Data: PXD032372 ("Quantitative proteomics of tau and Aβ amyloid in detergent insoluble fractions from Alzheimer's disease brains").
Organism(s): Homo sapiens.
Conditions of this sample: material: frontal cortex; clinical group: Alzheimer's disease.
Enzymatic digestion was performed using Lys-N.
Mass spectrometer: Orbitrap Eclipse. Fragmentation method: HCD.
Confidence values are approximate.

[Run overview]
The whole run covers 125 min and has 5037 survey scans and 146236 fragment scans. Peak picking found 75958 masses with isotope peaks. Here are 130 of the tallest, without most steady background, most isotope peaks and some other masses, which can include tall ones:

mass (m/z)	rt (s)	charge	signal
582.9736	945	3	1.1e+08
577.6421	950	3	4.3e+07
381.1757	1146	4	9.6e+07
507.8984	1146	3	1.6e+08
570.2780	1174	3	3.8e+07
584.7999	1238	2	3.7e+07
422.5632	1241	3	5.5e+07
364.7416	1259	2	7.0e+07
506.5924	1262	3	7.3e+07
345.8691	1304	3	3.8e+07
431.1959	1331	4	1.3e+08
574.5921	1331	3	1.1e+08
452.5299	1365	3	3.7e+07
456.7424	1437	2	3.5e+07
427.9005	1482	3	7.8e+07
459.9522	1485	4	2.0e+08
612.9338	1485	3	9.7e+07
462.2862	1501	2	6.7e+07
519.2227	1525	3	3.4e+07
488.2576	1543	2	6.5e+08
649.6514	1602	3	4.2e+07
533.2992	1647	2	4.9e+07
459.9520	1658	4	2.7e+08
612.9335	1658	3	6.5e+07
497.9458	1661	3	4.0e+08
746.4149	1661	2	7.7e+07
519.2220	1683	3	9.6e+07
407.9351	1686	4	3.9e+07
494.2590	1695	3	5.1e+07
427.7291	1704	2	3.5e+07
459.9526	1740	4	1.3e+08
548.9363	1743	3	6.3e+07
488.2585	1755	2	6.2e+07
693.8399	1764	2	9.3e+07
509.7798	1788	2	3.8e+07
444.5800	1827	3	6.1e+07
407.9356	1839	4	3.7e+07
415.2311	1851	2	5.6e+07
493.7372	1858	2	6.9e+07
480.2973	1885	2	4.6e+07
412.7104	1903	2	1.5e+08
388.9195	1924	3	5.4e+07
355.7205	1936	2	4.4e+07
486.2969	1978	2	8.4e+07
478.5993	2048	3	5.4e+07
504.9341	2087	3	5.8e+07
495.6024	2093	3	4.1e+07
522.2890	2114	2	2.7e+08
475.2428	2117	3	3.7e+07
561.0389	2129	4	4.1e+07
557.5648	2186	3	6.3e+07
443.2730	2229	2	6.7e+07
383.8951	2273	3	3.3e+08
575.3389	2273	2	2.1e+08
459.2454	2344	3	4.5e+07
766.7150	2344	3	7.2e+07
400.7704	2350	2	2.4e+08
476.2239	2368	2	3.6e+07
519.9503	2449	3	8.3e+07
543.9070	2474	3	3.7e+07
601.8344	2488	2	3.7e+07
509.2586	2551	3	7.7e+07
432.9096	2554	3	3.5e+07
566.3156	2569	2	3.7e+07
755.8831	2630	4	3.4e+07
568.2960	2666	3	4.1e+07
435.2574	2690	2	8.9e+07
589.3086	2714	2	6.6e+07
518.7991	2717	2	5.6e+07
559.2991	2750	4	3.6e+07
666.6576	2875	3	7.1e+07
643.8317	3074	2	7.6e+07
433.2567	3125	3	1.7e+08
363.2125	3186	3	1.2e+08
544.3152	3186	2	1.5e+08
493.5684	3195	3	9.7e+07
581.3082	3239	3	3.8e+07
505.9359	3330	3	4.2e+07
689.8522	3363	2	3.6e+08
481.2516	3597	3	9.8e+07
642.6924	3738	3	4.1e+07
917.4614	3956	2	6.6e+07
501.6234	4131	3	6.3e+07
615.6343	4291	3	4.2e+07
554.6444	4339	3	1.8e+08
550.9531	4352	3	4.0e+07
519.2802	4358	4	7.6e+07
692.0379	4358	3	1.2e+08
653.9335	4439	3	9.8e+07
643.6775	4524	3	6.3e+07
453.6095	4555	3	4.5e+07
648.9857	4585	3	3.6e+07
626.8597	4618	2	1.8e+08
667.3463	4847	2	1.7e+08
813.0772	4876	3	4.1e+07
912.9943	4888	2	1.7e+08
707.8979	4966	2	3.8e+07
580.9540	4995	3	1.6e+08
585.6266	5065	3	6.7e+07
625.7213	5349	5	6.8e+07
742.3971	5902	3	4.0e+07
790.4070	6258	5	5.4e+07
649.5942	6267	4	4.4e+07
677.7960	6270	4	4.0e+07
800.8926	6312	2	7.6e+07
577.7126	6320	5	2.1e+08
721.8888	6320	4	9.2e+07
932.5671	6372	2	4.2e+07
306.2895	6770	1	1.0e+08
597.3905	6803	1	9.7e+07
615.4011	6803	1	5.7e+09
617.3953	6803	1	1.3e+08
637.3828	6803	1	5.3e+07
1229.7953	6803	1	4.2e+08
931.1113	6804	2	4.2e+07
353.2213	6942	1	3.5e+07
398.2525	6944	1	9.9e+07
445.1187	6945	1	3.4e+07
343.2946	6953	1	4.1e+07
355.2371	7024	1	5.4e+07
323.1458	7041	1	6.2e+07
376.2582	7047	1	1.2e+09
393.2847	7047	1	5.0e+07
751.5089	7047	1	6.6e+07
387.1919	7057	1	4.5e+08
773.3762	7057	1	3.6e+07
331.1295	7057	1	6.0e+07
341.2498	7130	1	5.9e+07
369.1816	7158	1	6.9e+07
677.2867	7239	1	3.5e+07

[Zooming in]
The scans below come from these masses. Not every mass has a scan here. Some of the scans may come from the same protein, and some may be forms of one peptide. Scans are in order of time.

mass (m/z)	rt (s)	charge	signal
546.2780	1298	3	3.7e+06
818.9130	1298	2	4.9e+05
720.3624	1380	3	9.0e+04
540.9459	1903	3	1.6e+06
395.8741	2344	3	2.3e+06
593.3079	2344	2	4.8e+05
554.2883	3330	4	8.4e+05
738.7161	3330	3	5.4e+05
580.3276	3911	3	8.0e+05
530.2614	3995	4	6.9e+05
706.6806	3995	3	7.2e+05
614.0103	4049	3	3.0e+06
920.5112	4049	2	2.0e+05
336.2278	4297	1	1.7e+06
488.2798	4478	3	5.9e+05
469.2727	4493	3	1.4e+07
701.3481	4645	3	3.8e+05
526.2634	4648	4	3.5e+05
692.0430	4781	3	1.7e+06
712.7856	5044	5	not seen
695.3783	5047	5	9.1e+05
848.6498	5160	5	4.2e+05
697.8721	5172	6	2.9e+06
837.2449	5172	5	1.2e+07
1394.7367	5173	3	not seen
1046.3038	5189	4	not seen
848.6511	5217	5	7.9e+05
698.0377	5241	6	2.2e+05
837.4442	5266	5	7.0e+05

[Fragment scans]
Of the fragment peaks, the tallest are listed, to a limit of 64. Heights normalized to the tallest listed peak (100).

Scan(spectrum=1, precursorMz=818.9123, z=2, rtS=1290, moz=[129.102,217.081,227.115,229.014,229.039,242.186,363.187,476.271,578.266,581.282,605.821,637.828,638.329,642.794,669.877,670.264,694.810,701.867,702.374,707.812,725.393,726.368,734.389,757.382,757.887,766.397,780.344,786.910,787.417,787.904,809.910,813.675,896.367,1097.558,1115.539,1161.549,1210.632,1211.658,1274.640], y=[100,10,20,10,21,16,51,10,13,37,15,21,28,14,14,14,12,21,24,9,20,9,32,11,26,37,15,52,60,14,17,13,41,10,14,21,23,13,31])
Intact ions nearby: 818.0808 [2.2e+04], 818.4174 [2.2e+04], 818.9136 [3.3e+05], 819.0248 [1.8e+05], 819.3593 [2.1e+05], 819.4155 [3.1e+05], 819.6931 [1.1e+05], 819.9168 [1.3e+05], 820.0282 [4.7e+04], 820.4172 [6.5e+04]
Ranking:
  KTVEM[+15.9949]RDGEVIKES, probability 90%
Protein: Glial fibrillary acidic protein (GFAP, P14136)
Interpreted peaks:
- 217.081: y2-H2O
- 363.187: y3
- 476.271: y4
- 581.282: b10^2+
- 637.828: b11^2+
- 638.329: b11^2+ 13C
- 701.867: b12^2+
- 702.374: b12^2+ 13C
- 757.382: b13-H2O^2+
- 757.887: b13-NH3^2+
- 766.397: b13^2+
- 786.910: prec-CH4SO^2+
- 787.417: prec-CH4SO^2+ 13C
- 809.910: prec-H2O^2+
- 1097.558: b10-CH4SO
- 1161.549: b10
- 1274.640: b11

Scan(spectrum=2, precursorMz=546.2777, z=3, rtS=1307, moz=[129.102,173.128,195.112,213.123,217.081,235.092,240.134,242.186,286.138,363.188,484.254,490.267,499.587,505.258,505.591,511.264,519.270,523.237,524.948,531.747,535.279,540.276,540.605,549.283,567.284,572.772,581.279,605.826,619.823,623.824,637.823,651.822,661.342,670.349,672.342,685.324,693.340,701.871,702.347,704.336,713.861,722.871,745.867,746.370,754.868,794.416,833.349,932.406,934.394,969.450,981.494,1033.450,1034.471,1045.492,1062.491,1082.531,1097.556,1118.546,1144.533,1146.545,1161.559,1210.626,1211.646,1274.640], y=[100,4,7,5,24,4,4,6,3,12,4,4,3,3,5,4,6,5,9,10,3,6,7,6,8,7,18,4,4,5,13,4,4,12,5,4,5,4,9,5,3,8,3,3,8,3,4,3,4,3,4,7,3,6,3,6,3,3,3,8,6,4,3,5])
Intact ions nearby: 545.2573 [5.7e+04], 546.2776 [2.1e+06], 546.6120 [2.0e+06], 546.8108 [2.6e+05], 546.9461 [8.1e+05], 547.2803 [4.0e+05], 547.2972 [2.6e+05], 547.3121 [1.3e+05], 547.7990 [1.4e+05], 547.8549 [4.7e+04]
The same neutral mass as scan 1, in a different charge state and at about the same time. Recurring here: scan 1's b10, b10^2+, b11, b11^2+, b12^2+ and y3.
Ranking:
  KTVEM[+15.9949]RDGEVIKES, probability 90%
Protein: Glial fibrillary acidic protein (GFAP, P14136)
Interpreted peaks:
- 213.123: b2-NH3
- 217.081: y2-H2O
- 235.092: y2
- 286.138: internal GEV
- 363.188: y3
- 523.237: b9-NH3^2+
- 524.948: prec-CH4SO^3+
- 531.747: b9^2+
- 540.276: prec-H2O^3+
- 540.605: prec-NH3^3+
- 572.772: b10-NH3^2+
- 581.279: b10^2+
- 637.823: b11^2+
- 672.342: y12-CH4SO^2+
- 701.871: b12^2+
- 704.336: y12^2+
- 722.871: y13-CH4SO^2+
- 745.867: y13-H2O^2+
- 746.370: y13-H2O^2+ 13C
- 754.868: y13^2+
- 1062.491: b9
- 1097.556: b10-CH4SO
- 1144.533: b10-NH3
- 1161.559: b10
- 1274.640: b11

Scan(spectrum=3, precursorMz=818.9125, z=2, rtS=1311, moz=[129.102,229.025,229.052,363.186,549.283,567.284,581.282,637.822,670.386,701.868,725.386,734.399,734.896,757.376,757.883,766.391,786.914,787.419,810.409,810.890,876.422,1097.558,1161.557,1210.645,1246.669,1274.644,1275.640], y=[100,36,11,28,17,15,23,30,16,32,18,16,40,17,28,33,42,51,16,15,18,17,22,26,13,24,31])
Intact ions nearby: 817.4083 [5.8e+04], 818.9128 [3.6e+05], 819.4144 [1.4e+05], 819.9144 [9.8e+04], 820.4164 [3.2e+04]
Same precursor as scan 1 and at about the same time. Recurring here: scan 1's b10, b10^2+, b11, b11^2+, b12^2+, b13^2+ and y3.
Ranking:
  KTVEM[+15.9949]RDGEVIKES, probability 90%
Protein: Glial fibrillary acidic protein (GFAP, P14136)
Interpreted peaks:
- 363.186: y3
- 581.282: b10^2+
- 637.822: b11^2+
- 701.868: b12^2+
- 757.883: b13-NH3^2+
- 766.391: b13^2+
- 786.914: prec-CH4SO^2+
- 787.419: prec-CH4SO^2+ 13C
- 876.422: b7
- 1097.558: b10-CH4SO
- 1161.557: b10
- 1210.645: b11-CH4SO
- 1274.644: b11
- 1275.640: b11 13C

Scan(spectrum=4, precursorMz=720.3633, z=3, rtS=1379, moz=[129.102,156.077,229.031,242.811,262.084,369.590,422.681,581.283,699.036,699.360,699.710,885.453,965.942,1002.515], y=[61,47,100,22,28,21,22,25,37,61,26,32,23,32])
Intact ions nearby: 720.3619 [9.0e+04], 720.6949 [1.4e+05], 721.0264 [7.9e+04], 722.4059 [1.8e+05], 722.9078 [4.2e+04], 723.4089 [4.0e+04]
Ranking:
  KTVEM[+15.9949]RDGEVIKESKQEH, probability 60%
  another sequence or form, probability 40%
Protein: Glial fibrillary acidic protein (GFAP, P14136), if the peptide is right
Interpreted peaks:
- 156.077: y1
- 581.283: b10^2+
- 885.453: y7
- 1002.515: b17^2+

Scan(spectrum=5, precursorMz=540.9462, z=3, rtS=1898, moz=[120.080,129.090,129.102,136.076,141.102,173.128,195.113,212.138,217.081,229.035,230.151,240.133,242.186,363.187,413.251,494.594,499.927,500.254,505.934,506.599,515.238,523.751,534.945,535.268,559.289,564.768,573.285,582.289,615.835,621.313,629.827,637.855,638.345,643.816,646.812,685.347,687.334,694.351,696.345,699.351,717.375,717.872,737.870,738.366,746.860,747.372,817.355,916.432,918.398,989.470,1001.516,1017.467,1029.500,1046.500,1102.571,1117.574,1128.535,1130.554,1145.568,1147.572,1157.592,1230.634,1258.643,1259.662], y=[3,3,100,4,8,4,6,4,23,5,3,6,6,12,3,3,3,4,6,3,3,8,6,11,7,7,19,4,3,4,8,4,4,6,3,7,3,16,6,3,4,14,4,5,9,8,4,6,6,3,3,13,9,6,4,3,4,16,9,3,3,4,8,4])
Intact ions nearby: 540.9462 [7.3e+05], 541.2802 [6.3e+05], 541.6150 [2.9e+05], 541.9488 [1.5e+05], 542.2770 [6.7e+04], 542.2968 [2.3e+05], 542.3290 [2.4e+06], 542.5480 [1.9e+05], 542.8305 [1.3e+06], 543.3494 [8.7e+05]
Relative to scan 1, this peptide measures about 15.99 Da lighter. Shared peaks include scan 1's y3. Shifted by that mass, divided by the ion's charge: that scan's b10 to 1145.568, b10^2+ to 573.285, b11 to 1258.643, b11^2+ to 629.827.
Ranking:
  KTVEMRDGEVIKES, probability 99%
Protein: Glial fibrillary acidic protein (GFAP, P14136)
Interpreted peaks:
- 212.138: b2-H2O
- 217.081: y2-H2O
- 230.151: b2
- 363.187: y3
- 515.238: b9-NH3^2+
- 523.751: b9^2+
- 534.945: prec-H2O^3+
- 535.268: prec-NH3^3+
- 564.768: b10-NH3^2+
- 573.285: b10^2+
- 582.289: y10^2+
- 621.313: b11-NH3^2+
- 629.827: b11^2+
- 646.812: y11^2+
- 687.334: y12-H2O^2+
- 696.345: y12^2+
- 737.870: y13-H2O^2+
- 738.366: y13-H2O^2+ 13C
- 1046.500: b9
- 1117.574: a10
- 1128.535: b10-NH3
- 1145.568: b10
- 1258.643: b11

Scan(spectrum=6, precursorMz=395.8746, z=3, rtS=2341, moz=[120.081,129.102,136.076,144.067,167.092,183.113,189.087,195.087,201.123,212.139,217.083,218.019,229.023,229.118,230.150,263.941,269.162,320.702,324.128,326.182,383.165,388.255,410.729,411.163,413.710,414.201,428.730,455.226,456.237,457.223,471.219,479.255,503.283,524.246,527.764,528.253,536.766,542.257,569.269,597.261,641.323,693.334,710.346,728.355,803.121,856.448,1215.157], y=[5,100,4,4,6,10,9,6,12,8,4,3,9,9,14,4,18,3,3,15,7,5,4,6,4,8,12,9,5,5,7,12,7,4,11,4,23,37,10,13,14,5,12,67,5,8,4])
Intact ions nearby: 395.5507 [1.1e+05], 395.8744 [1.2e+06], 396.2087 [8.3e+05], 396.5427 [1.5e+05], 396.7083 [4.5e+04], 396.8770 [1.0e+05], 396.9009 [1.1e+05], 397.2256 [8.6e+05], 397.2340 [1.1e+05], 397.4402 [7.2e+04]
Ranking:
  LDTKSVSEGHL, probability 99%
Protein: Glial fibrillary acidic protein (GFAP, P14136)
Interpreted peaks:
- 167.092: internal GH-CO
- 189.087: internal DT-CO
- 195.087: internal GH
- 201.123: a2
- 212.139: internal TK-H2O
- 217.083: internal DT
- 229.118: b2
- 230.150: internal TK
- 269.162: y2
- 324.128: internal EGH
- 326.182: y3
- 411.163: internal SEGH
- 428.730: y8^2+
- 455.226: y4
- 479.255: y9^2+
- 524.246: y5-H2O
- 527.764: b10^2+
- 528.253: y10-NH3^2+
- 536.766: y10^2+
- 542.257: y5
- 641.323: y6
- 710.346: y7-H2O
- 728.355: y7
- 856.448: y8

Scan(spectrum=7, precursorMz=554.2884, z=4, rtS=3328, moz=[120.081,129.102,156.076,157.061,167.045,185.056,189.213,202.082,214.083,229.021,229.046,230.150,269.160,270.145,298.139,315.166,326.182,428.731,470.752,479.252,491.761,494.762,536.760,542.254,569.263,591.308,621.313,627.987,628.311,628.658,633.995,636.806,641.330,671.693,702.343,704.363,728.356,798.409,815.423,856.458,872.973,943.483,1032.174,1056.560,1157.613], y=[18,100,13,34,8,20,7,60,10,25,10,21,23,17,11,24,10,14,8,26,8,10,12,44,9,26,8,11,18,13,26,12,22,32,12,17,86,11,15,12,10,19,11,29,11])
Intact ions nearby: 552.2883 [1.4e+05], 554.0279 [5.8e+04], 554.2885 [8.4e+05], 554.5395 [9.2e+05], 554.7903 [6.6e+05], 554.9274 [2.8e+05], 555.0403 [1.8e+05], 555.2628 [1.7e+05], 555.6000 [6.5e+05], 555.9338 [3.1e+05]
Compared with scan 6, the neutral mass is about 1028.52 Da heavier. Recurring here: that scan's y3, y5, y6, y7, y8, y8^2+, y9^2+ and y10^2+.
Ranking:
  SNLQIRETSLDTKSVSEGHL, probability 99%
Protein: Glial fibrillary acidic protein (GFAP, P14136)
Interpreted peaks:
- 185.056: b2-NH3
- 202.082: b2
- 230.150: internal TK
- 269.160: y2
- 298.139: b3-NH3
- 315.166: b3
- 326.182: y3
- 428.731: y8^2+
- 479.252: y9^2+
- 536.760: y10^2+
- 542.254: y5
- 591.308: y16^3+
- 628.311: y12-NH3^2+
- 633.995: y17^3+
- 641.330: y6
- 671.693: y18^3+
- 728.356: y7
- 856.458: y8

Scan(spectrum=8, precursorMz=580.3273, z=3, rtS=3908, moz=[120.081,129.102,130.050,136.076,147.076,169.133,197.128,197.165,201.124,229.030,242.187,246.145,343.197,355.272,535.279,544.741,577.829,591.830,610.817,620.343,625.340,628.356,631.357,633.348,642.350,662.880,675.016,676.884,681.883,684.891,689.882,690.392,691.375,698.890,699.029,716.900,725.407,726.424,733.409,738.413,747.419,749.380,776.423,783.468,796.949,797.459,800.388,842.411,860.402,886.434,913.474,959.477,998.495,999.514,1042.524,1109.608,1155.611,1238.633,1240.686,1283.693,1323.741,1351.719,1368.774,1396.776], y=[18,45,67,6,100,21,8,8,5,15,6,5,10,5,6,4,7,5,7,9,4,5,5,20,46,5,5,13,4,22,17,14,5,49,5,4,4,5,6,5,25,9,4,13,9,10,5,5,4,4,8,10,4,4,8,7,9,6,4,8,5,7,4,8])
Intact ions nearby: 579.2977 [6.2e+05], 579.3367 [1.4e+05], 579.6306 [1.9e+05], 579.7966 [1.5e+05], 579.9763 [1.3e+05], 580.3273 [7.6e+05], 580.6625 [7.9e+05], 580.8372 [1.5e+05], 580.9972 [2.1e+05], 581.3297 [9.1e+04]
Ranking:
  KLLEGEENRITIPVQ, probability 99%
Protein: Glial fibrillary acidic protein (GFAP, P14136)
Interpreted peaks:
- 130.050: y1-NH3
- 147.076: y1
- 169.133: b3-H2O^2+
- 197.128: internal PV
- 242.187: b2
- 246.145: y2
- 343.197: y3
- 355.272: b3
- 535.279: b9^2+
- 591.830: b10^2+
- 633.348: b11-H2O^2+
- 642.350: b11^2+
- 689.882: b12-H2O^2+
- 690.392: b12-NH3^2+
- 698.890: b12^2+
- 738.413: b13-H2O^2+
- 747.419: b13^2+
- 796.949: b14^2+
- 913.474: b8
- 1238.633: y11-NH3
- 1283.693: b11
- 1368.774: a12
- 1396.776: b12

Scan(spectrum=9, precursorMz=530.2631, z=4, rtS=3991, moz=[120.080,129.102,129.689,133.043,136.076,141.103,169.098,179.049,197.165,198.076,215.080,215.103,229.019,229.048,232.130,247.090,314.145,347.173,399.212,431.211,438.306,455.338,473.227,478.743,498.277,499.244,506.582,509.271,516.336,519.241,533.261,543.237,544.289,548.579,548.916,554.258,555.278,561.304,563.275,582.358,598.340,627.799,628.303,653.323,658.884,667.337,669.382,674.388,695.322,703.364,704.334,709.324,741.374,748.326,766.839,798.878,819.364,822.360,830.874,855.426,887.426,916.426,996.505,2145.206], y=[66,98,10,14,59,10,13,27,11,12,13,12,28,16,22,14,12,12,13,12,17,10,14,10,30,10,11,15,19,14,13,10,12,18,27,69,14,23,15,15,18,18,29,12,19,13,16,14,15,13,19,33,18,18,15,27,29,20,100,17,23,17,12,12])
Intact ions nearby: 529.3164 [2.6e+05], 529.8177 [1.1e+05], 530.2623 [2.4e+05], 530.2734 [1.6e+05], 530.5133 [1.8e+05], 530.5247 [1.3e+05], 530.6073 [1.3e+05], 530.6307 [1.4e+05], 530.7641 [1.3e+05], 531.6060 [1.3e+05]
Ranking:
  KDEM[+15.9949]ARHLQEYQDLLNV, probability 90%
Protein: Glial fibrillary acidic protein (GFAP, P14136)
Interpreted peaks:
- 136.076: Imm-Y
- 215.103: y2-NH3
- 232.130: y2
- 473.227: b11^3+
- 499.244: b8^2+
- 554.258: b13^3+
- 563.275: b9^2+
- 627.799: b10^2+
- 709.324: b11^2+
- 822.360: b13-NH3^2+
- 830.874: b13^2+
- 887.426: b14^2+

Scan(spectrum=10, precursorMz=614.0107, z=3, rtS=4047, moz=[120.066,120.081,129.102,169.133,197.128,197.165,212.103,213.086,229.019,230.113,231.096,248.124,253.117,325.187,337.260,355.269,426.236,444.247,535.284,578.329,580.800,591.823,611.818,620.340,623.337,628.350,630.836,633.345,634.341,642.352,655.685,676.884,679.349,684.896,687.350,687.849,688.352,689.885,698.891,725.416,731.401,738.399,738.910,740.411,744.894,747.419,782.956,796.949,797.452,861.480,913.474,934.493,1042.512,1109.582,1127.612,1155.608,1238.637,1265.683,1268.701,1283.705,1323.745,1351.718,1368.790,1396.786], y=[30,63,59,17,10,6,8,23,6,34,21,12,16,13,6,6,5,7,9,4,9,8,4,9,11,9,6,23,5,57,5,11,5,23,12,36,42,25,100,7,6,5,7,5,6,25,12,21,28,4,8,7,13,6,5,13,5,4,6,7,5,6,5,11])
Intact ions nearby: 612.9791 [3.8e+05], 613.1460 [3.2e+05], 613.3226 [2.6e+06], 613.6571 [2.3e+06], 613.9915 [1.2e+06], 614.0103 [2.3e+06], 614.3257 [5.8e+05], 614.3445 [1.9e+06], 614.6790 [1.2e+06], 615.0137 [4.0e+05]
Against scan 8, the neutral mass is about 101.05 Da heavier. Recurring here: that scan's b9^2+, b10^2+, b11, b11^2+, b12, b12^2+, b13^2+ and b14^2+. Shifted by that mass: scan 8's y1 to 248.124 (y2 here), y3 to 444.247 (y4 here).
Ranking:
  KLLEGEENRITIPVQT, probability 99%
Protein: Glial fibrillary acidic protein (GFAP, P14136)
Interpreted peaks:
- 120.066: y1
- 169.133: b3-H2O^2+
- 197.128: internal PV
- 230.113: y2-H2O
- 231.096: y2-NH3
- 248.124: y2
- 325.187: internal PVQ
- 337.260: b3-H2O
- 355.269: b3
- 426.236: y4-H2O
- 444.247: y4
- 535.284: b9^2+
- 591.823: b10^2+
- 633.345: b11-H2O^2+
- 642.352: b11^2+
- 689.885: b12-H2O^2+
- 698.891: b12^2+
- 738.910: b13-NH3^2+
- 747.419: b13^2+
- 796.949: b14^2+
- 797.452: b14^2+ 13C
- 913.474: b8
- 1265.683: b11-H2O
- 1283.705: b11
- 1368.790: a12
- 1396.786: b12

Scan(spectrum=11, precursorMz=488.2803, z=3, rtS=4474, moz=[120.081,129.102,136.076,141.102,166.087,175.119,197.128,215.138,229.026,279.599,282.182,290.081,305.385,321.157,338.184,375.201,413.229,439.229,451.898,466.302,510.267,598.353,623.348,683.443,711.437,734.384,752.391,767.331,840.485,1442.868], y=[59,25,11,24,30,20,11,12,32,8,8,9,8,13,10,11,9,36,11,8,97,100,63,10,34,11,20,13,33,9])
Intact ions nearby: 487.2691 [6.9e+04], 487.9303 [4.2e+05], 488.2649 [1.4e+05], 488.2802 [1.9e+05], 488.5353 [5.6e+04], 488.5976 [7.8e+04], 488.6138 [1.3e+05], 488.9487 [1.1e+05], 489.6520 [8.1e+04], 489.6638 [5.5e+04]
Ranking:
  [+57.0215]-KLALDIEIATYR, probability 35%
  KLALD[+57.0215]IEIATYR, probability 20%
  KLALD[+57.0215]LEIATYR, probability 10%
  K[+57.0215]LALDIEIATYR, probability 5%
  another sequence or form, probability 30%
Protein: Glial fibrillary acidic protein (GFAP, P14136) (or a close relative), if the peptide is right
Interpreted peaks (first sequence):
- 136.076: Imm-Y
- 141.102: b2-H2O^2+
- 175.119: y1
- 282.182: b2-NH3
- 321.157: y2-NH3
- 338.184: y2
- 439.229: y3
- 466.302: b4-NH3
- 510.267: y4
- 598.353: b5
- 623.348: y5
- 683.443: a6
- 711.437: b6
- 734.384: y6-H2O
- 752.391: y6
- 840.485: b7

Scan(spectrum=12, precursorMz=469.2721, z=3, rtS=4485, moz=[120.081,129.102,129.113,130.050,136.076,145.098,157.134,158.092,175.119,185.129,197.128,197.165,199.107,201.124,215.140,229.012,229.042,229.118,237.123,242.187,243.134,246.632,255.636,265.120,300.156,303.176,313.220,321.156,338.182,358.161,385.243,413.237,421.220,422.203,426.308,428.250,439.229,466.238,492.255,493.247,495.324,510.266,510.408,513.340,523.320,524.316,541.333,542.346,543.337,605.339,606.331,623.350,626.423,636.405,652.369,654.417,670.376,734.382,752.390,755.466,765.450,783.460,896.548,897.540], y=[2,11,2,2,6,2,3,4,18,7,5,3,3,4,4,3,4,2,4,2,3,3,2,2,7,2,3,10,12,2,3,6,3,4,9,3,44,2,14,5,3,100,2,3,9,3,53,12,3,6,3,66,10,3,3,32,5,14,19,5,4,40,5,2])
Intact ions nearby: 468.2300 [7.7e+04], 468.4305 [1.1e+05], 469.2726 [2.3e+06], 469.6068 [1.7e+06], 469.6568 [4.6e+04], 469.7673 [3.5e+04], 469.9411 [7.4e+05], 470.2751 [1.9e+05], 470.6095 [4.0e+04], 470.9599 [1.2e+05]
Ranking:
  KLALDIEIATYR, probability 60%
  KLALDLEIATYR, probability 40%
The sequence fits with Ile and with Leu.
Protein: Glial fibrillary acidic protein (GFAP, P14136) (or a close relative)
Interpreted peaks (first sequence):
- 129.113: Imm-R
- 136.076: Imm-Y
- 157.134: internal LA-CO
- 158.092: y1-NH3
- 175.119: y1
- 185.129: internal LA
- 201.124: internal LD-CO
- 215.140: internal IE-CO
- 229.118: internal LD
- 237.123: internal TY-CO
- 242.187: b2
- 243.134: internal IE
- 246.632: y4-H2O^2+
- 255.636: y4^2+
- 265.120: internal TY
- 300.156: internal ALD
- 303.176: y5-H2O^2+
- 313.220: b3
- 321.156: y2-NH3
- 338.182: y2
- 358.161: internal DIE
- 413.237: internal LALD
- 421.220: y3-H2O
- 422.203: y3-NH3
- 426.308: b4
- 439.229: y3
- 492.255: y4-H2O
- 510.266: y4
- 513.340: a5
- 523.320: b5-H2O
- 541.333: b5
- 605.339: y5-H2O
- 623.350: y5
- 626.423: a6
- 636.405: b6-H2O
- 654.417: b6
- 734.382: y6-H2O
- 752.390: y6
- 755.466: a7
- 765.450: b7-H2O
- 783.460: b7
- 896.548: b8

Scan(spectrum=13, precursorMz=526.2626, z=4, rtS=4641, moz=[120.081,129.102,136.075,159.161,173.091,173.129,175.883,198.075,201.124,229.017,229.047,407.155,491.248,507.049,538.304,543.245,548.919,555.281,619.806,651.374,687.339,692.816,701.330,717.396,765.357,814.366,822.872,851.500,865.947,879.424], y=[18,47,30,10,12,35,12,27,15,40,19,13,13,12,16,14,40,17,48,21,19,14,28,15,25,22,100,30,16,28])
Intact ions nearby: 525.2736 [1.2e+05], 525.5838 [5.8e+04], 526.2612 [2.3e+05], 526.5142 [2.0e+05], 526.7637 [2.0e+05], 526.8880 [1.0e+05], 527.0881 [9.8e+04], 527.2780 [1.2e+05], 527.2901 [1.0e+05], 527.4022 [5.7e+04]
Relative to scan 9, the neutral mass is about 16.00 Da lighter. Moved by the same mass, divided by the ion's charge: that scan's b8^2+ to 491.248, b9^2+ to 555.281, b10^2+ to 619.806, b11^2+ to 701.330, b13^2+ to 822.872.
Ranking:
  KDEMARHLQEYQDLLNV, probability 90%
Protein: Glial fibrillary acidic protein (GFAP, P14136)
Interpreted peaks:
- 136.075: Imm-Y
- 407.155: internal YQD
- 491.248: b8^2+
- 548.919: b13^3+
- 555.281: b9^2+
- 619.806: b10^2+
- 692.816: b11-NH3^2+
- 701.330: b11^2+
- 765.357: b12^2+
- 814.366: b13-NH3^2+
- 822.872: b13^2+
- 879.424: b14^2+

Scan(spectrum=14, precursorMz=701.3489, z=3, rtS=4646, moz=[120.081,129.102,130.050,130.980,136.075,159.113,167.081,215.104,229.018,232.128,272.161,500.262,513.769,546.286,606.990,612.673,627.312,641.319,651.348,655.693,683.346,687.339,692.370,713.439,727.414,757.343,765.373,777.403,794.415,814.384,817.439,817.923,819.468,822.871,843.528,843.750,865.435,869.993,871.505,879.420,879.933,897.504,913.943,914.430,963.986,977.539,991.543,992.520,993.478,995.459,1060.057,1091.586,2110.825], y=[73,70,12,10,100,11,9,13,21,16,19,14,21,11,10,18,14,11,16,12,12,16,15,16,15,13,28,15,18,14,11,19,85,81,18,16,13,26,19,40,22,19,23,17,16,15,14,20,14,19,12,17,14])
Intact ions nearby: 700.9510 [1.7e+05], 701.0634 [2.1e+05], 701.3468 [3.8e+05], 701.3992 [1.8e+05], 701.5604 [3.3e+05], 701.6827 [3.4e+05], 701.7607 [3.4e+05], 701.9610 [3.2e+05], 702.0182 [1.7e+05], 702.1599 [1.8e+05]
The same neutral mass as scan 13, at another charge and at about the same time. Shared peaks include that scan's b12^2+, b13^2+ and b14^2+.
Ranking:
  KDEMARHLQEYQDLLNV, probability 90%
Protein: Glial fibrillary acidic protein (GFAP, P14136)
Interpreted peaks:
- 136.075: Imm-Y
- 215.104: y2-NH3
- 232.128: y2
- 765.373: b12^2+
- 822.871: b13^2+
- 865.435: y14^2+
- 879.420: b14^2+
- 993.478: y8

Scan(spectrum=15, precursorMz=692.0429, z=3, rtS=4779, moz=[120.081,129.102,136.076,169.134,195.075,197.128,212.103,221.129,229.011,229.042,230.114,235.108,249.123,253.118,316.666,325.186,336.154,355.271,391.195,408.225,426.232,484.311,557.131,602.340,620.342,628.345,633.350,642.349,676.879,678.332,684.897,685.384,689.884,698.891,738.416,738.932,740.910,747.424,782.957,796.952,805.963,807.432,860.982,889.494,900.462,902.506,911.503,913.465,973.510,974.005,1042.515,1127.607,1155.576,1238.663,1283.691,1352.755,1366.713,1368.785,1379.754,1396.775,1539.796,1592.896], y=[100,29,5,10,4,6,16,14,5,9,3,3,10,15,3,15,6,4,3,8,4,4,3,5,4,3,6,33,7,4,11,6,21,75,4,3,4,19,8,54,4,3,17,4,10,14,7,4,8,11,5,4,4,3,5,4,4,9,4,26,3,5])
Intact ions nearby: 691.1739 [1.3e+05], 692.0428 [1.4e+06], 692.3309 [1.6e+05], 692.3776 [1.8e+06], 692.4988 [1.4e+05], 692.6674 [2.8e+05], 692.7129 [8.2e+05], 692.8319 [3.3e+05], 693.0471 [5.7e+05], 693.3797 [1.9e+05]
Relative to scan 10, this peptide measures about 234.10 Da heavier. Shared peaks include that scan's b3, b8, b11, b11^2+, b12, b12^2+, b13^2+ and b14^2+.
Ranking:
  KLLEGEENRITIPVQTFS, probability 99%
Protein: Glial fibrillary acidic protein (GFAP, P14136)
Interpreted peaks:
- 120.081: Imm-F
- 169.134: b3-H2O^2+
- 197.128: internal PV
- 212.103: internal QT-H2O
- 221.129: internal TF-CO
- 230.114: internal QT
- 235.108: y2-H2O
- 249.123: internal TF
- 253.118: y2
- 325.186: internal PVQ
- 336.154: y3-H2O
- 355.271: b3
- 426.232: internal PVQT
- 484.311: b4
- 633.350: b11-H2O^2+
- 642.349: b11^2+
- 689.884: b12-H2O^2+
- 698.891: b12^2+
- 738.416: b13-H2O^2+
- 747.424: b13^2+
- 796.952: b14^2+
- 860.982: b15^2+
- 902.506: b16-H2O^2+
- 911.503: b16^2+
- 913.465: b8
- 973.510: y17^2+
- 974.005: y17^2+ 13C
- 1283.691: b11
- 1368.785: a12
- 1379.754: b12-NH3
- 1396.775: b12
- 1592.896: b14

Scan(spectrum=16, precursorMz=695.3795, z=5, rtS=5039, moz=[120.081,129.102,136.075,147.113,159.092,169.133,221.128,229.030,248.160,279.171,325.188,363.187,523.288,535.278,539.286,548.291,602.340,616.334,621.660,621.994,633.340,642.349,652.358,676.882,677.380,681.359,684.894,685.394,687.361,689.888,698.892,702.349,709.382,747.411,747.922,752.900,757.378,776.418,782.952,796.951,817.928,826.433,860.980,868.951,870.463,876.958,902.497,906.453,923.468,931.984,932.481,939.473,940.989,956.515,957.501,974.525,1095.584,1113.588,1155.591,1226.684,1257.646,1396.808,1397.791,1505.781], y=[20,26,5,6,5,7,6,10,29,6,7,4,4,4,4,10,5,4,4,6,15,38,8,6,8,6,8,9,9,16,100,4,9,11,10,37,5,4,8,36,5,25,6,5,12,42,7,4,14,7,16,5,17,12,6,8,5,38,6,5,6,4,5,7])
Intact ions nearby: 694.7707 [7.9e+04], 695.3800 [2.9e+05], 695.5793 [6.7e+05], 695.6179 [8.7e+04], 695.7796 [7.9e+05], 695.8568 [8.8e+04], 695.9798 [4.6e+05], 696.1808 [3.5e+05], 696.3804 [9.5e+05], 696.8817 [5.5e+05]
Compared with scan 15, this peptide measures about 1398.75 Da heavier. The peaks in common include scan 15's b11^2+, b12^2+, b13^2+, b14^2+ and b15^2+.
Ranking:
  KLLEGEENRITIPVQTFSNLQIRETSLDTK, probability 90%
Protein: Glial fibrillary acidic protein (GFAP, P14136)
Interpreted peaks:
- 120.081: Imm-F
- 129.102: y1-H2O
- 147.113: y1
- 169.133: b3-H2O^2+
- 248.160: y2
- 325.188: internal PVQ
- 363.187: y3
- 535.278: b9^2+
- 633.340: b11-H2O^2+
- 642.349: b11^2+
- 652.358: y11^2+
- 689.888: b12-H2O^2+
- 698.892: b12^2+
- 709.382: y12^2+
- 747.411: b13^2+
- 752.900: y13^2+
- 796.951: b14^2+
- 817.928: y14-NH3^2+
- 826.433: y14^2+
- 860.980: b15^2+
- 876.958: y15^2+
- 902.497: b16-H2O^2+
- 931.984: y16-H2O^2+
- 932.481: y16-H2O^2+ 13C
- 940.989: y16^2+
- 1095.584: y19^2+

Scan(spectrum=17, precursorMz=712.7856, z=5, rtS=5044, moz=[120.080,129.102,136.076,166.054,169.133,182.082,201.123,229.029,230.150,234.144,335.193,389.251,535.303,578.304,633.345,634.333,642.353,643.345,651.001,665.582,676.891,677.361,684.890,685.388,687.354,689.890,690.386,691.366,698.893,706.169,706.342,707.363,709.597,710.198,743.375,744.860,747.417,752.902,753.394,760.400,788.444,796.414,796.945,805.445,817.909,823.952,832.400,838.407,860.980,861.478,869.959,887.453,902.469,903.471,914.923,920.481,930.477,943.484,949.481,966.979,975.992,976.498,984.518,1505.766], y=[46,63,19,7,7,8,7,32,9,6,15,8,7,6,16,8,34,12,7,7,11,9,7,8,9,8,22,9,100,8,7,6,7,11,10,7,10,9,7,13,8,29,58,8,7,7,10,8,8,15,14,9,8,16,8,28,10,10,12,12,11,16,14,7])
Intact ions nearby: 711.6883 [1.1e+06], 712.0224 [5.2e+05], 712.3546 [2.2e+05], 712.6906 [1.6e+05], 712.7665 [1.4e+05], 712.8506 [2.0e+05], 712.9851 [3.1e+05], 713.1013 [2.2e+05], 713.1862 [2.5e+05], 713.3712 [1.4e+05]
Relative to scan 16, the neutral mass is about 87.03 Da heavier. Shared peaks include that scan's b11^2+, b12^2+, b13^2+, b14^2+ and b15^2+. Shifted by that mass, divided by the ion's charge: that scan's y1 to 234.144 (y2 here), y2 to 335.193 (y3 here), y12^2+ to 752.902 (y13^2+ here), y13^2+ to 796.414 (y14^2+ here), y14^2+ to 869.959 (y15^2+ here).
Ranking:
  KLLEGEENRITIPVQTFSNLQIRETSLDTKS, probability 90%
Protein: Glial fibrillary acidic protein (GFAP, P14136)
Interpreted peaks:
- 120.080: Imm-F
- 169.133: b3-H2O^2+
- 201.123: internal SL
- 230.150: internal TK
- 234.144: y2
- 335.193: y3
- 633.345: b11-H2O^2+
- 642.353: b11^2+
- 687.354: y12-NH3^2+
- 689.890: b12-H2O^2+
- 690.386: b12-NH3^2+
- 698.893: b12^2+
- 747.417: b13^2+
- 752.902: y13^2+
- 788.444: b14-NH3^2+
- 796.414: y14^2+
- 796.945: b14^2+
- 860.980: b15^2+
- 861.478: b15^2+ 13C
- 869.959: y15^2+
- 920.481: y16^2+
- 975.992: y17-NH3^2+
- 976.498: y17-NH3^2+ 13C
- 984.518: y17^2+

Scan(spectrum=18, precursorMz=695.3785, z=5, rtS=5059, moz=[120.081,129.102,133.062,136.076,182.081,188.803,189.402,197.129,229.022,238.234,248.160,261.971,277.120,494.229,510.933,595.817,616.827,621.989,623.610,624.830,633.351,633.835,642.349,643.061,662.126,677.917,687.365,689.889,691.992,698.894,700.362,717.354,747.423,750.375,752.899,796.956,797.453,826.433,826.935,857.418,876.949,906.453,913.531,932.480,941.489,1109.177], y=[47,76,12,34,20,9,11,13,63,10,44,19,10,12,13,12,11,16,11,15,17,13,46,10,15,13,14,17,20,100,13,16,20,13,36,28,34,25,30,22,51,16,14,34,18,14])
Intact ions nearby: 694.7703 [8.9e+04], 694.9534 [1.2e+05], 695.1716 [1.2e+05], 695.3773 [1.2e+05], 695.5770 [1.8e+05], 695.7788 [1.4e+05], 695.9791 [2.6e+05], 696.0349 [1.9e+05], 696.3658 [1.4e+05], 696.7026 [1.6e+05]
The same precursor as scan 16 and at about the same time. The peaks in common include scan 16's b11^2+, b12^2+, b13^2+, b14^2+, y2, y13^2+, y14^2+ and y15^2+.
Ranking:
  KLLEGEENRITIPVQTFSNLQIRETSLDTK, probability 90%
Protein: Glial fibrillary acidic protein (GFAP, P14136)
Interpreted peaks:
- 120.081: Imm-F
- 129.102: y1-H2O
- 197.129: internal PV
- 248.160: y2
- 595.817: y10^2+
- 633.351: b11-H2O^2+
- 633.835: b11-NH3^2+
- 642.349: b11^2+
- 689.889: b12-H2O^2+
- 698.894: b12^2+
- 747.423: b13^2+
- 752.899: y13^2+
- 796.956: b14^2+
- 797.453: b14^2+ 13C
- 826.433: y14^2+
- 826.935: y14^2+ 13C
- 876.949: y15^2+
- 932.480: y8-NH3

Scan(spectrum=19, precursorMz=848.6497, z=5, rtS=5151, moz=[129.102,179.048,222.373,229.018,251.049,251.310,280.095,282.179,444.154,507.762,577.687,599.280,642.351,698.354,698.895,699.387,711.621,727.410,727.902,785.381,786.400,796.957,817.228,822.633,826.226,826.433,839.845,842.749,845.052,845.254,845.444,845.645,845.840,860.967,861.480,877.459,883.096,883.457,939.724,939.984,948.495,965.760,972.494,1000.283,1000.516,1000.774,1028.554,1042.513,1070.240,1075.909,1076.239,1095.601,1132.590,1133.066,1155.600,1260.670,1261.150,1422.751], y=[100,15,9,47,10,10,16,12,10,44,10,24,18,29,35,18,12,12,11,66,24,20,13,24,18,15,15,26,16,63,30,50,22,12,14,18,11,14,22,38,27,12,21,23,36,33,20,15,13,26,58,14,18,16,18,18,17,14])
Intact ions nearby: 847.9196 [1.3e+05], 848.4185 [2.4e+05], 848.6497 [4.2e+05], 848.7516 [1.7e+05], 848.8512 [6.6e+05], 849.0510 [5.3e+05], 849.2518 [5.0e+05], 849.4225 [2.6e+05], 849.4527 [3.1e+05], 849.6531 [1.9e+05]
Ranking:
  KLLEGEENRITIPVQTFSNLQIRETSLDTKSVSEGH[+57.0215]L, probability 25%
  KLLEGEENRITIPVQTFSNLQIRETSLDTKSVSE[+57.0215]GHL, probability 10%
  another sequence or form, probability 65%
The doubt is over which residue is modified.
Protein: Glial fibrillary acidic protein (GFAP, P14136), if the peptide is right
Interpreted peaks (first sequence):
- 507.762: y9^2+
- 599.280: y5
- 642.351: b11^2+
- 698.354: y6
- 698.895: b12^2+
- 785.381: y7
- 796.957: b14^2+
- 845.052: prec-H2O^5+
- 845.254: prec-NH3^5+
- 948.495: y25^3+
- 1028.554: b18^2+
- 1075.909: b28^3+
- 1076.239: b28^3+ 13C

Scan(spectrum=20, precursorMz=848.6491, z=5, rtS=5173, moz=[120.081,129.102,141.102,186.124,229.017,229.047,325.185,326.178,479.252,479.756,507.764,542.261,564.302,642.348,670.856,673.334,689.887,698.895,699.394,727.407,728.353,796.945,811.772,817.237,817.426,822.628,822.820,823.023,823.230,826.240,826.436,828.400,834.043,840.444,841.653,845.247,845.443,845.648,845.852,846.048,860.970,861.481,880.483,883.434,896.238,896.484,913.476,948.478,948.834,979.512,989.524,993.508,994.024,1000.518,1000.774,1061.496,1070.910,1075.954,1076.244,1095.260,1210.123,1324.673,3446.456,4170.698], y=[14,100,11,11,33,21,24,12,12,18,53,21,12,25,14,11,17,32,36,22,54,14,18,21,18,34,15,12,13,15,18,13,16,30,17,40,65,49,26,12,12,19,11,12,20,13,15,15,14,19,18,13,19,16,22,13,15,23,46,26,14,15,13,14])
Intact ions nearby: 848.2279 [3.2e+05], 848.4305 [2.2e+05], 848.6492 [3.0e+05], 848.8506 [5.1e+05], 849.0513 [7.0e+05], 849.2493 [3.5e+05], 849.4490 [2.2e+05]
Ranking:
  KLLEGEENRITIPVQTFSNLQIRETSLDTK[+57.0215]SVSEGHL, probability 20%
  KLLEGEENRITIPVQTFSNLQIRETSLD[+57.0215]TKSVSEGHL, probability 10%
  KLLEGEENRITIPVQTFSNLQIRE[+57.0215]TSLDTKSVSEGHL, probability 5%
  another sequence or form, probability 65%
The doubt is over which residue is modified.
Protein: Glial fibrillary acidic protein (GFAP, P14136), if the peptide is right
Interpreted peaks (first sequence):
- 120.081: Imm-F
- 325.185: internal PVQ
- 326.178: y3
- 507.764: y9^2+
- 542.261: y5
- 642.348: b11^2+
- 689.887: b12-H2O^2+
- 698.895: b12^2+
- 699.394: b12^2+ 13C
- 728.353: y7
- 796.945: b14^2+
- 823.023: y36^5+
- 823.230: y36^5+ 13C
- 840.444: y22^3+
- 845.247: prec-NH3^5+
- 845.443: prec-NH3^5+ 13C
- 845.648: prec-NH3^5+ 13C2
- 845.852: prec-NH3^5+ 13C3
- 860.970: b15^2+
- 913.476: b8
- 948.478: y25^3+

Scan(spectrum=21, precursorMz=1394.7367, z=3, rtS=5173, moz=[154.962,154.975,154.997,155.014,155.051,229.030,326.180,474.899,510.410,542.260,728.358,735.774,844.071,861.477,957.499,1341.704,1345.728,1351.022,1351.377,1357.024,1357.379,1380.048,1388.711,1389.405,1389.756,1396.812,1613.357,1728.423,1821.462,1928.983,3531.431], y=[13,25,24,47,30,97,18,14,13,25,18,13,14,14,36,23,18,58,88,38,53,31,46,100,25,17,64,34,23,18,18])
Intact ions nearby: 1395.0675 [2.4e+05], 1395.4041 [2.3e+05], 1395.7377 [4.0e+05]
Against scan 7, this peptide measures about 1968.06 Da heavier. Recurring here: scan 7's y3, y5 and y7.
Ranking:
  KLLEGEENRITIPVQTFSNLQIRETSLDTKSVSEGHL, probability 60%
  another sequence or form, probability 40%
Protein: Glial fibrillary acidic protein (GFAP, P14136), if the peptide is right
Interpreted peaks:
- 326.180: y3
- 542.260: y5
- 728.358: y7
- 957.499: y9
- 1388.711: prec-H2O^3+
- 1613.357: b28^2+
- 1821.462: y32^2+
- 1928.983: b34^2+

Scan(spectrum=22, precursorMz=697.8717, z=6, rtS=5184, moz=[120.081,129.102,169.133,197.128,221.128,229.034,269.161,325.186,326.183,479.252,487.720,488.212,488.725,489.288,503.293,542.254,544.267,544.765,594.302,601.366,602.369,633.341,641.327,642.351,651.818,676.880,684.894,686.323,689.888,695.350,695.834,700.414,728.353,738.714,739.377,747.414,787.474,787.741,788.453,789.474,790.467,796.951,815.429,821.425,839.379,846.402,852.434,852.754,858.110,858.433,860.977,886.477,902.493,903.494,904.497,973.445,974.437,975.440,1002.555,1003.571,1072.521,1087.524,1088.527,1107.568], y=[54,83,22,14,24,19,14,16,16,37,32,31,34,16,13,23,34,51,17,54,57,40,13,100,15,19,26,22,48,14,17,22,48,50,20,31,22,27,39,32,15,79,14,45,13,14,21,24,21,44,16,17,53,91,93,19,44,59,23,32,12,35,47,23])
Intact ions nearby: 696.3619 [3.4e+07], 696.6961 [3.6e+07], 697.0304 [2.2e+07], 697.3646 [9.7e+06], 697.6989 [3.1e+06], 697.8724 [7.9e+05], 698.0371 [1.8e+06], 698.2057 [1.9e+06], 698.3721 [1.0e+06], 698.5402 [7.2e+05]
Against scan 17, this peptide measures about 622.29 Da heavier. The peaks in common include scan 17's b11^2+, b13^2+, b14^2+ and b15^2+. Shifted by that mass, divided by the ion's charge: that scan's y14^2+ to 1107.568 (y20^2+ here).
Ranking:
  KLLEGEENRITIPVQTFSNLQIRETSLDTKSVSEGHL, probability 90%
Protein: Glial fibrillary acidic protein (GFAP, P14136)
Interpreted peaks:
- 120.081: Imm-F
- 169.133: b3-H2O^2+
- 269.161: y2
- 325.186: internal PVQ
- 326.183: y3
- 479.252: y9^2+
- 542.254: y5
- 633.341: b11-H2O^2+
- 641.327: y6
- 642.351: b11^2+
- 689.888: b12-H2O^2+
- 728.353: y7
- 738.714: y20^3+
- 747.414: b13^2+
- 787.741: y21^3+
- 788.453: b14-NH3^2+
- 796.951: b14^2+
- 821.425: y22^3+
- 860.977: b15^2+
- 886.477: y16^2+
- 902.493: b16-H2O^2+
- 1072.521: y10
- 1107.568: y20^2+

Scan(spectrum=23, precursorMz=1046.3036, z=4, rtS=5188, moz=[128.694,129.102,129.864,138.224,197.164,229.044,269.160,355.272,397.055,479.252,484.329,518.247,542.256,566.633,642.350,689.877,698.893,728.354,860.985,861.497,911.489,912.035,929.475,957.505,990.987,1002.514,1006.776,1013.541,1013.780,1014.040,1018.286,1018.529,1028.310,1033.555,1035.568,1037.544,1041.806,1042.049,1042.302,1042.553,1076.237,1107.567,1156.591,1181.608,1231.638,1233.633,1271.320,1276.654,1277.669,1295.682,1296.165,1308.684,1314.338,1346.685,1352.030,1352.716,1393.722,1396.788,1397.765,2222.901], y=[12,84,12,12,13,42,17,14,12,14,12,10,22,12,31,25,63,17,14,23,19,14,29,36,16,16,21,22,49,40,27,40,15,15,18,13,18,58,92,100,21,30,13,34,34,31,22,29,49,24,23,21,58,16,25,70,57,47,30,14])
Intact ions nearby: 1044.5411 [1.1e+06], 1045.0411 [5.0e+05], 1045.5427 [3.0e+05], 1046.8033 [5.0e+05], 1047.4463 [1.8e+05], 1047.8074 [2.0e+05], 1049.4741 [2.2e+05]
Same neutral mass as scan 22, at another charge and at about the same time. Shared peaks include that scan's b11^2+, b15^2+, y2, y5, y7, y9^2+ and y20^2+.
Ranking:
  KLLEGEENRITIPVQTFSNLQIRETSLDTKSVSEGHL, probability 90%
Protein: Glial fibrillary acidic protein (GFAP, P14136)
Interpreted peaks:
- 269.160: y2
- 355.272: b3
- 479.252: y9^2+
- 542.256: y5
- 642.350: b11^2+
- 689.877: b12-H2O^2+
- 698.893: b12^2+
- 728.354: y7
- 860.985: b15^2+
- 911.489: b16^2+
- 929.475: y25^3+
- 957.505: y9
- 1041.806: prec-H2O^4+
- 1042.049: prec-NH3^4+
- 1042.302: prec-NH3^4+ 13C
- 1042.553: prec-NH3^4+ 13C2
- 1107.567: y20^2+
- 1231.638: y22^2+
- 1233.633: y33^3+
- 1276.654: y34^3+
- 1295.682: y23^2+
- 1314.338: y35^3+
- 1352.030: y36^3+
- 1393.722: y25^2+
- 1396.788: b12

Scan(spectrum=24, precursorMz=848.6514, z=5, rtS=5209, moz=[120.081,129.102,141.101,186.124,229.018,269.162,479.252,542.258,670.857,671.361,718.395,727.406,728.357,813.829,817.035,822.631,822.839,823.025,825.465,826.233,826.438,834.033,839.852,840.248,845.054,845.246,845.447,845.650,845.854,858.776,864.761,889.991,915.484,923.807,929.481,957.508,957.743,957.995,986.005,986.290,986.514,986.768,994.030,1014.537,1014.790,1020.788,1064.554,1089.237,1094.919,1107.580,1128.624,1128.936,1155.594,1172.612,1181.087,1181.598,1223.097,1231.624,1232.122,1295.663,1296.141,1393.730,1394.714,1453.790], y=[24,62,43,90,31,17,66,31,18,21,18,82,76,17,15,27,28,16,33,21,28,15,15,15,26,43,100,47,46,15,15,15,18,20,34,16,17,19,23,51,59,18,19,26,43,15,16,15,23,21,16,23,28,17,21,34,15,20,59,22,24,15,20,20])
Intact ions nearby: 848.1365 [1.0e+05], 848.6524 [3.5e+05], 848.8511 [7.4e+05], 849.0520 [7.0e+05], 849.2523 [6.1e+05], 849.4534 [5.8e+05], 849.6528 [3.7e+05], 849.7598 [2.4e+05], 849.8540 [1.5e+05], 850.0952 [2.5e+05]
Ranking: no peptide assigned

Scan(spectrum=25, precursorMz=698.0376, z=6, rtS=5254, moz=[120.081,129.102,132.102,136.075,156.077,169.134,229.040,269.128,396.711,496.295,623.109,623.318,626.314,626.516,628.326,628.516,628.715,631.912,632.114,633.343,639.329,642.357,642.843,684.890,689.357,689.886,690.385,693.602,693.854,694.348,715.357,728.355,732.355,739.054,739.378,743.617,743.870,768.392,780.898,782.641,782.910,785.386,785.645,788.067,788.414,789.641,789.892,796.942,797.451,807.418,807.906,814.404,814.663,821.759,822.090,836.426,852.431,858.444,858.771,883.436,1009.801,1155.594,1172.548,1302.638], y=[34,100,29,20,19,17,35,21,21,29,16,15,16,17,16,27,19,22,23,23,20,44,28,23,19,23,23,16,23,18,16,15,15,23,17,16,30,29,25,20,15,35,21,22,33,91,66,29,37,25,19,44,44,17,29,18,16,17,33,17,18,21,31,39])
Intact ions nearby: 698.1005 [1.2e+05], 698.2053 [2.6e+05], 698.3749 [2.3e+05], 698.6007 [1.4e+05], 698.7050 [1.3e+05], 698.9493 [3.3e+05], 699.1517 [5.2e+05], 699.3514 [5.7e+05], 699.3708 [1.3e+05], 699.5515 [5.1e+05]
Ranking:
  KLLEGEEN[+0.9840]RITIPVQTFSNLQIRETSLDTKSVSEGHL, probability 30%
  KLLEGEENRITIPVQTFSN[+0.9840]LQIRETSLDTKSVSEGHL, probability 10%
  KLLEGEENRITIPVQTFSNLQIRETSLDTKSVSEGHL at M+1, probability 5%
  another sequence or form, probability 55%
Protein: Glial fibrillary acidic protein (GFAP, P14136), if the peptide is right
Interpreted peaks (first sequence):
- 120.081: Imm-F
- 132.102: y1
- 169.134: b3-H2O^2+
- 623.318: y6-H2O
- 642.843: b11^2+
- 690.385: b12-H2O^2+
- 728.355: y7
- 797.451: b14^2+

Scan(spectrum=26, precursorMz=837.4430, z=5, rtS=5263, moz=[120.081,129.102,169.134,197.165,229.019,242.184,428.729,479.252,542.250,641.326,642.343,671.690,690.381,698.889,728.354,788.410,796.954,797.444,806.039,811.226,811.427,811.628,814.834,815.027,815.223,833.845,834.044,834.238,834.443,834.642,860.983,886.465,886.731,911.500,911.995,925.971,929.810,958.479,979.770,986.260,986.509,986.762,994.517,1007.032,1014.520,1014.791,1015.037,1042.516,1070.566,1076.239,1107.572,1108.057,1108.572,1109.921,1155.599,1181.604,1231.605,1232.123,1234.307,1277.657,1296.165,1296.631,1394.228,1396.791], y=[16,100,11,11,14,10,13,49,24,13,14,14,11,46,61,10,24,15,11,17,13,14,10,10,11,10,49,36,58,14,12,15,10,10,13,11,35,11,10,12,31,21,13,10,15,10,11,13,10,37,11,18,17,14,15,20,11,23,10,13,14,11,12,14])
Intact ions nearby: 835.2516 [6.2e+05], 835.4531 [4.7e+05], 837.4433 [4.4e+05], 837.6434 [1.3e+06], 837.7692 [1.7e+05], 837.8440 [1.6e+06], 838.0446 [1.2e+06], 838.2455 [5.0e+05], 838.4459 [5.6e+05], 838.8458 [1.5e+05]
Against scan 22, this peptide measures about 0.99 Da heavier. Shared peaks include that scan's b11^2+, b14^2+, b15^2+, y5, y6, y7, y9^2+ and y16^2+. Shifted by that mass, divided by the ion's charge: that scan's y20^2+ to 1108.057.
Ranking:
  KLLEGEENRITIPVQTFSN[+0.9840]LQIRETSLDTKSVSEGHL, probability 80%
  another sequence or form, probability 20%
Protein: Glial fibrillary acidic protein (GFAP, P14136), if the peptide is right
Interpreted peaks:
- 120.081: Imm-F
- 169.134: b3-H2O^2+
- 242.184: b2
- 428.729: y8^2+
- 479.252: y9^2+
- 542.250: y5
- 641.326: y6
- 642.343: b11^2+
- 671.690: y18^3+
- 690.381: b12-NH3^2+
- 698.889: b12^2+
- 728.354: y7
- 796.954: b14^2+
- 833.845: prec-H2O^5+
- 834.044: prec-NH3^5+
- 834.238: prec-NH3^5+ 13C
- 834.443: prec-NH3^5+ 13C2
- 834.642: prec-NH3^5+ 13C3
- 860.983: b15^2+
- 886.465: y16^2+
- 911.500: b16^2+
- 911.995: b16^2+ 13C
- 929.810: y25^3+
- 1007.032: y18^2+
- 1076.239: b28^3+
- 1108.057: y20^2+
- 1109.921: b29^3+
- 1181.604: y21^2+
- 1232.123: y22^2+
- 1296.165: y23^2+
- 1394.228: y25^2+
- 1396.791: b12

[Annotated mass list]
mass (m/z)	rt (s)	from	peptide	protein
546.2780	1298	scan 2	KTVEM[+15.9949]RDGEVIKES	GFAP
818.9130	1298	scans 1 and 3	KTVEM[+15.9949]RDGEVIKES	GFAP
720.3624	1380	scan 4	KTVEM[+15.9949]RDGEVIKESKQEH (uncertain)	GFAP, if the peptide is right
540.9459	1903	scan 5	KTVEMRDGEVIKES	GFAP
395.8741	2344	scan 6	LDTKSVSEGHL	GFAP
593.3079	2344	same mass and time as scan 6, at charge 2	LDTKSVSEGHL	GFAP
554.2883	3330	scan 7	SNLQIRETSLDTKSVSEGHL	GFAP
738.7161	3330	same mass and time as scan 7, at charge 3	SNLQIRETSLDTKSVSEGHL	GFAP
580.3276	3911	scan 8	KLLEGEENRITIPVQ	GFAP
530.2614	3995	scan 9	KDEM[+15.9949]ARHLQEYQDLLNV	GFAP
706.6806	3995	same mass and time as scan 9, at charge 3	KDEM[+15.9949]ARHLQEYQDLLNV	GFAP
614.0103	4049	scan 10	KLLEGEENRITIPVQT	GFAP
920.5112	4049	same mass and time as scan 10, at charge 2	KLLEGEENRITIPVQT	GFAP
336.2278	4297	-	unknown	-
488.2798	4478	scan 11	[+57.0215]-KLALDIEIATYR (only a guess)	GFAP (or a close relative), if the peptide is right
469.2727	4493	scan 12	KLALDIEIATYR (I or L uncertain)	GFAP (or a close relative)
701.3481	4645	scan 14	KDEMARHLQEYQDLLNV	GFAP
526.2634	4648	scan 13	KDEMARHLQEYQDLLNV	GFAP
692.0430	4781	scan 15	KLLEGEENRITIPVQTFS	GFAP
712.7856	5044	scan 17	KLLEGEENRITIPVQTFSNLQIRETSLDTKS	GFAP
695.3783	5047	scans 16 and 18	KLLEGEENRITIPVQTFSNLQIRETSLDTK	GFAP
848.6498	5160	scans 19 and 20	KLLEGEENRITIPVQTFSNLQIRETSLDTKSVSEGH[+57.0215]L (only a guess)	GFAP, if the peptide is right
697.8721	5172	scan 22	KLLEGEENRITIPVQTFSNLQIRETSLDTKSVSEGHL	GFAP
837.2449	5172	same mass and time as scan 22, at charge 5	KLLEGEENRITIPVQTFSNLQIRETSLDTKSVSEGHL	GFAP
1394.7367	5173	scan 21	KLLEGEENRITIPVQTFSNLQIRETSLDTKSVSEGHL (uncertain)	GFAP, if the peptide is right
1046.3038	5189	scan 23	KLLEGEENRITIPVQTFSNLQIRETSLDTKSVSEGHL	GFAP
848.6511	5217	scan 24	unknown	-
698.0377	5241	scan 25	KLLEGEEN[+0.9840]RITIPVQTFSNLQIRETSLDTKSVSEGHL (only a guess)	GFAP, if the peptide is right
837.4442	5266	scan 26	KLLEGEENRITIPVQTFSN[+0.9840]LQIRETSLDTKSVSEGHL (uncertain)	GFAP, if the peptide is right

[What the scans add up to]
- Scans 1, 2, 3, 5, 6, 7, 8, 9, 10, 12, 13, 14, 15, 16, 17, 18, 22 and 23: 11 peptides of Glial fibrillary acidic protein (GFAP, P14136). These scans cover residues 339-404 and 411-424 of its 432 residues. 1 of the peptides could also come from a close relative. Scans 4, 11, 19, 20, 21, 25 and 26 may belong here too.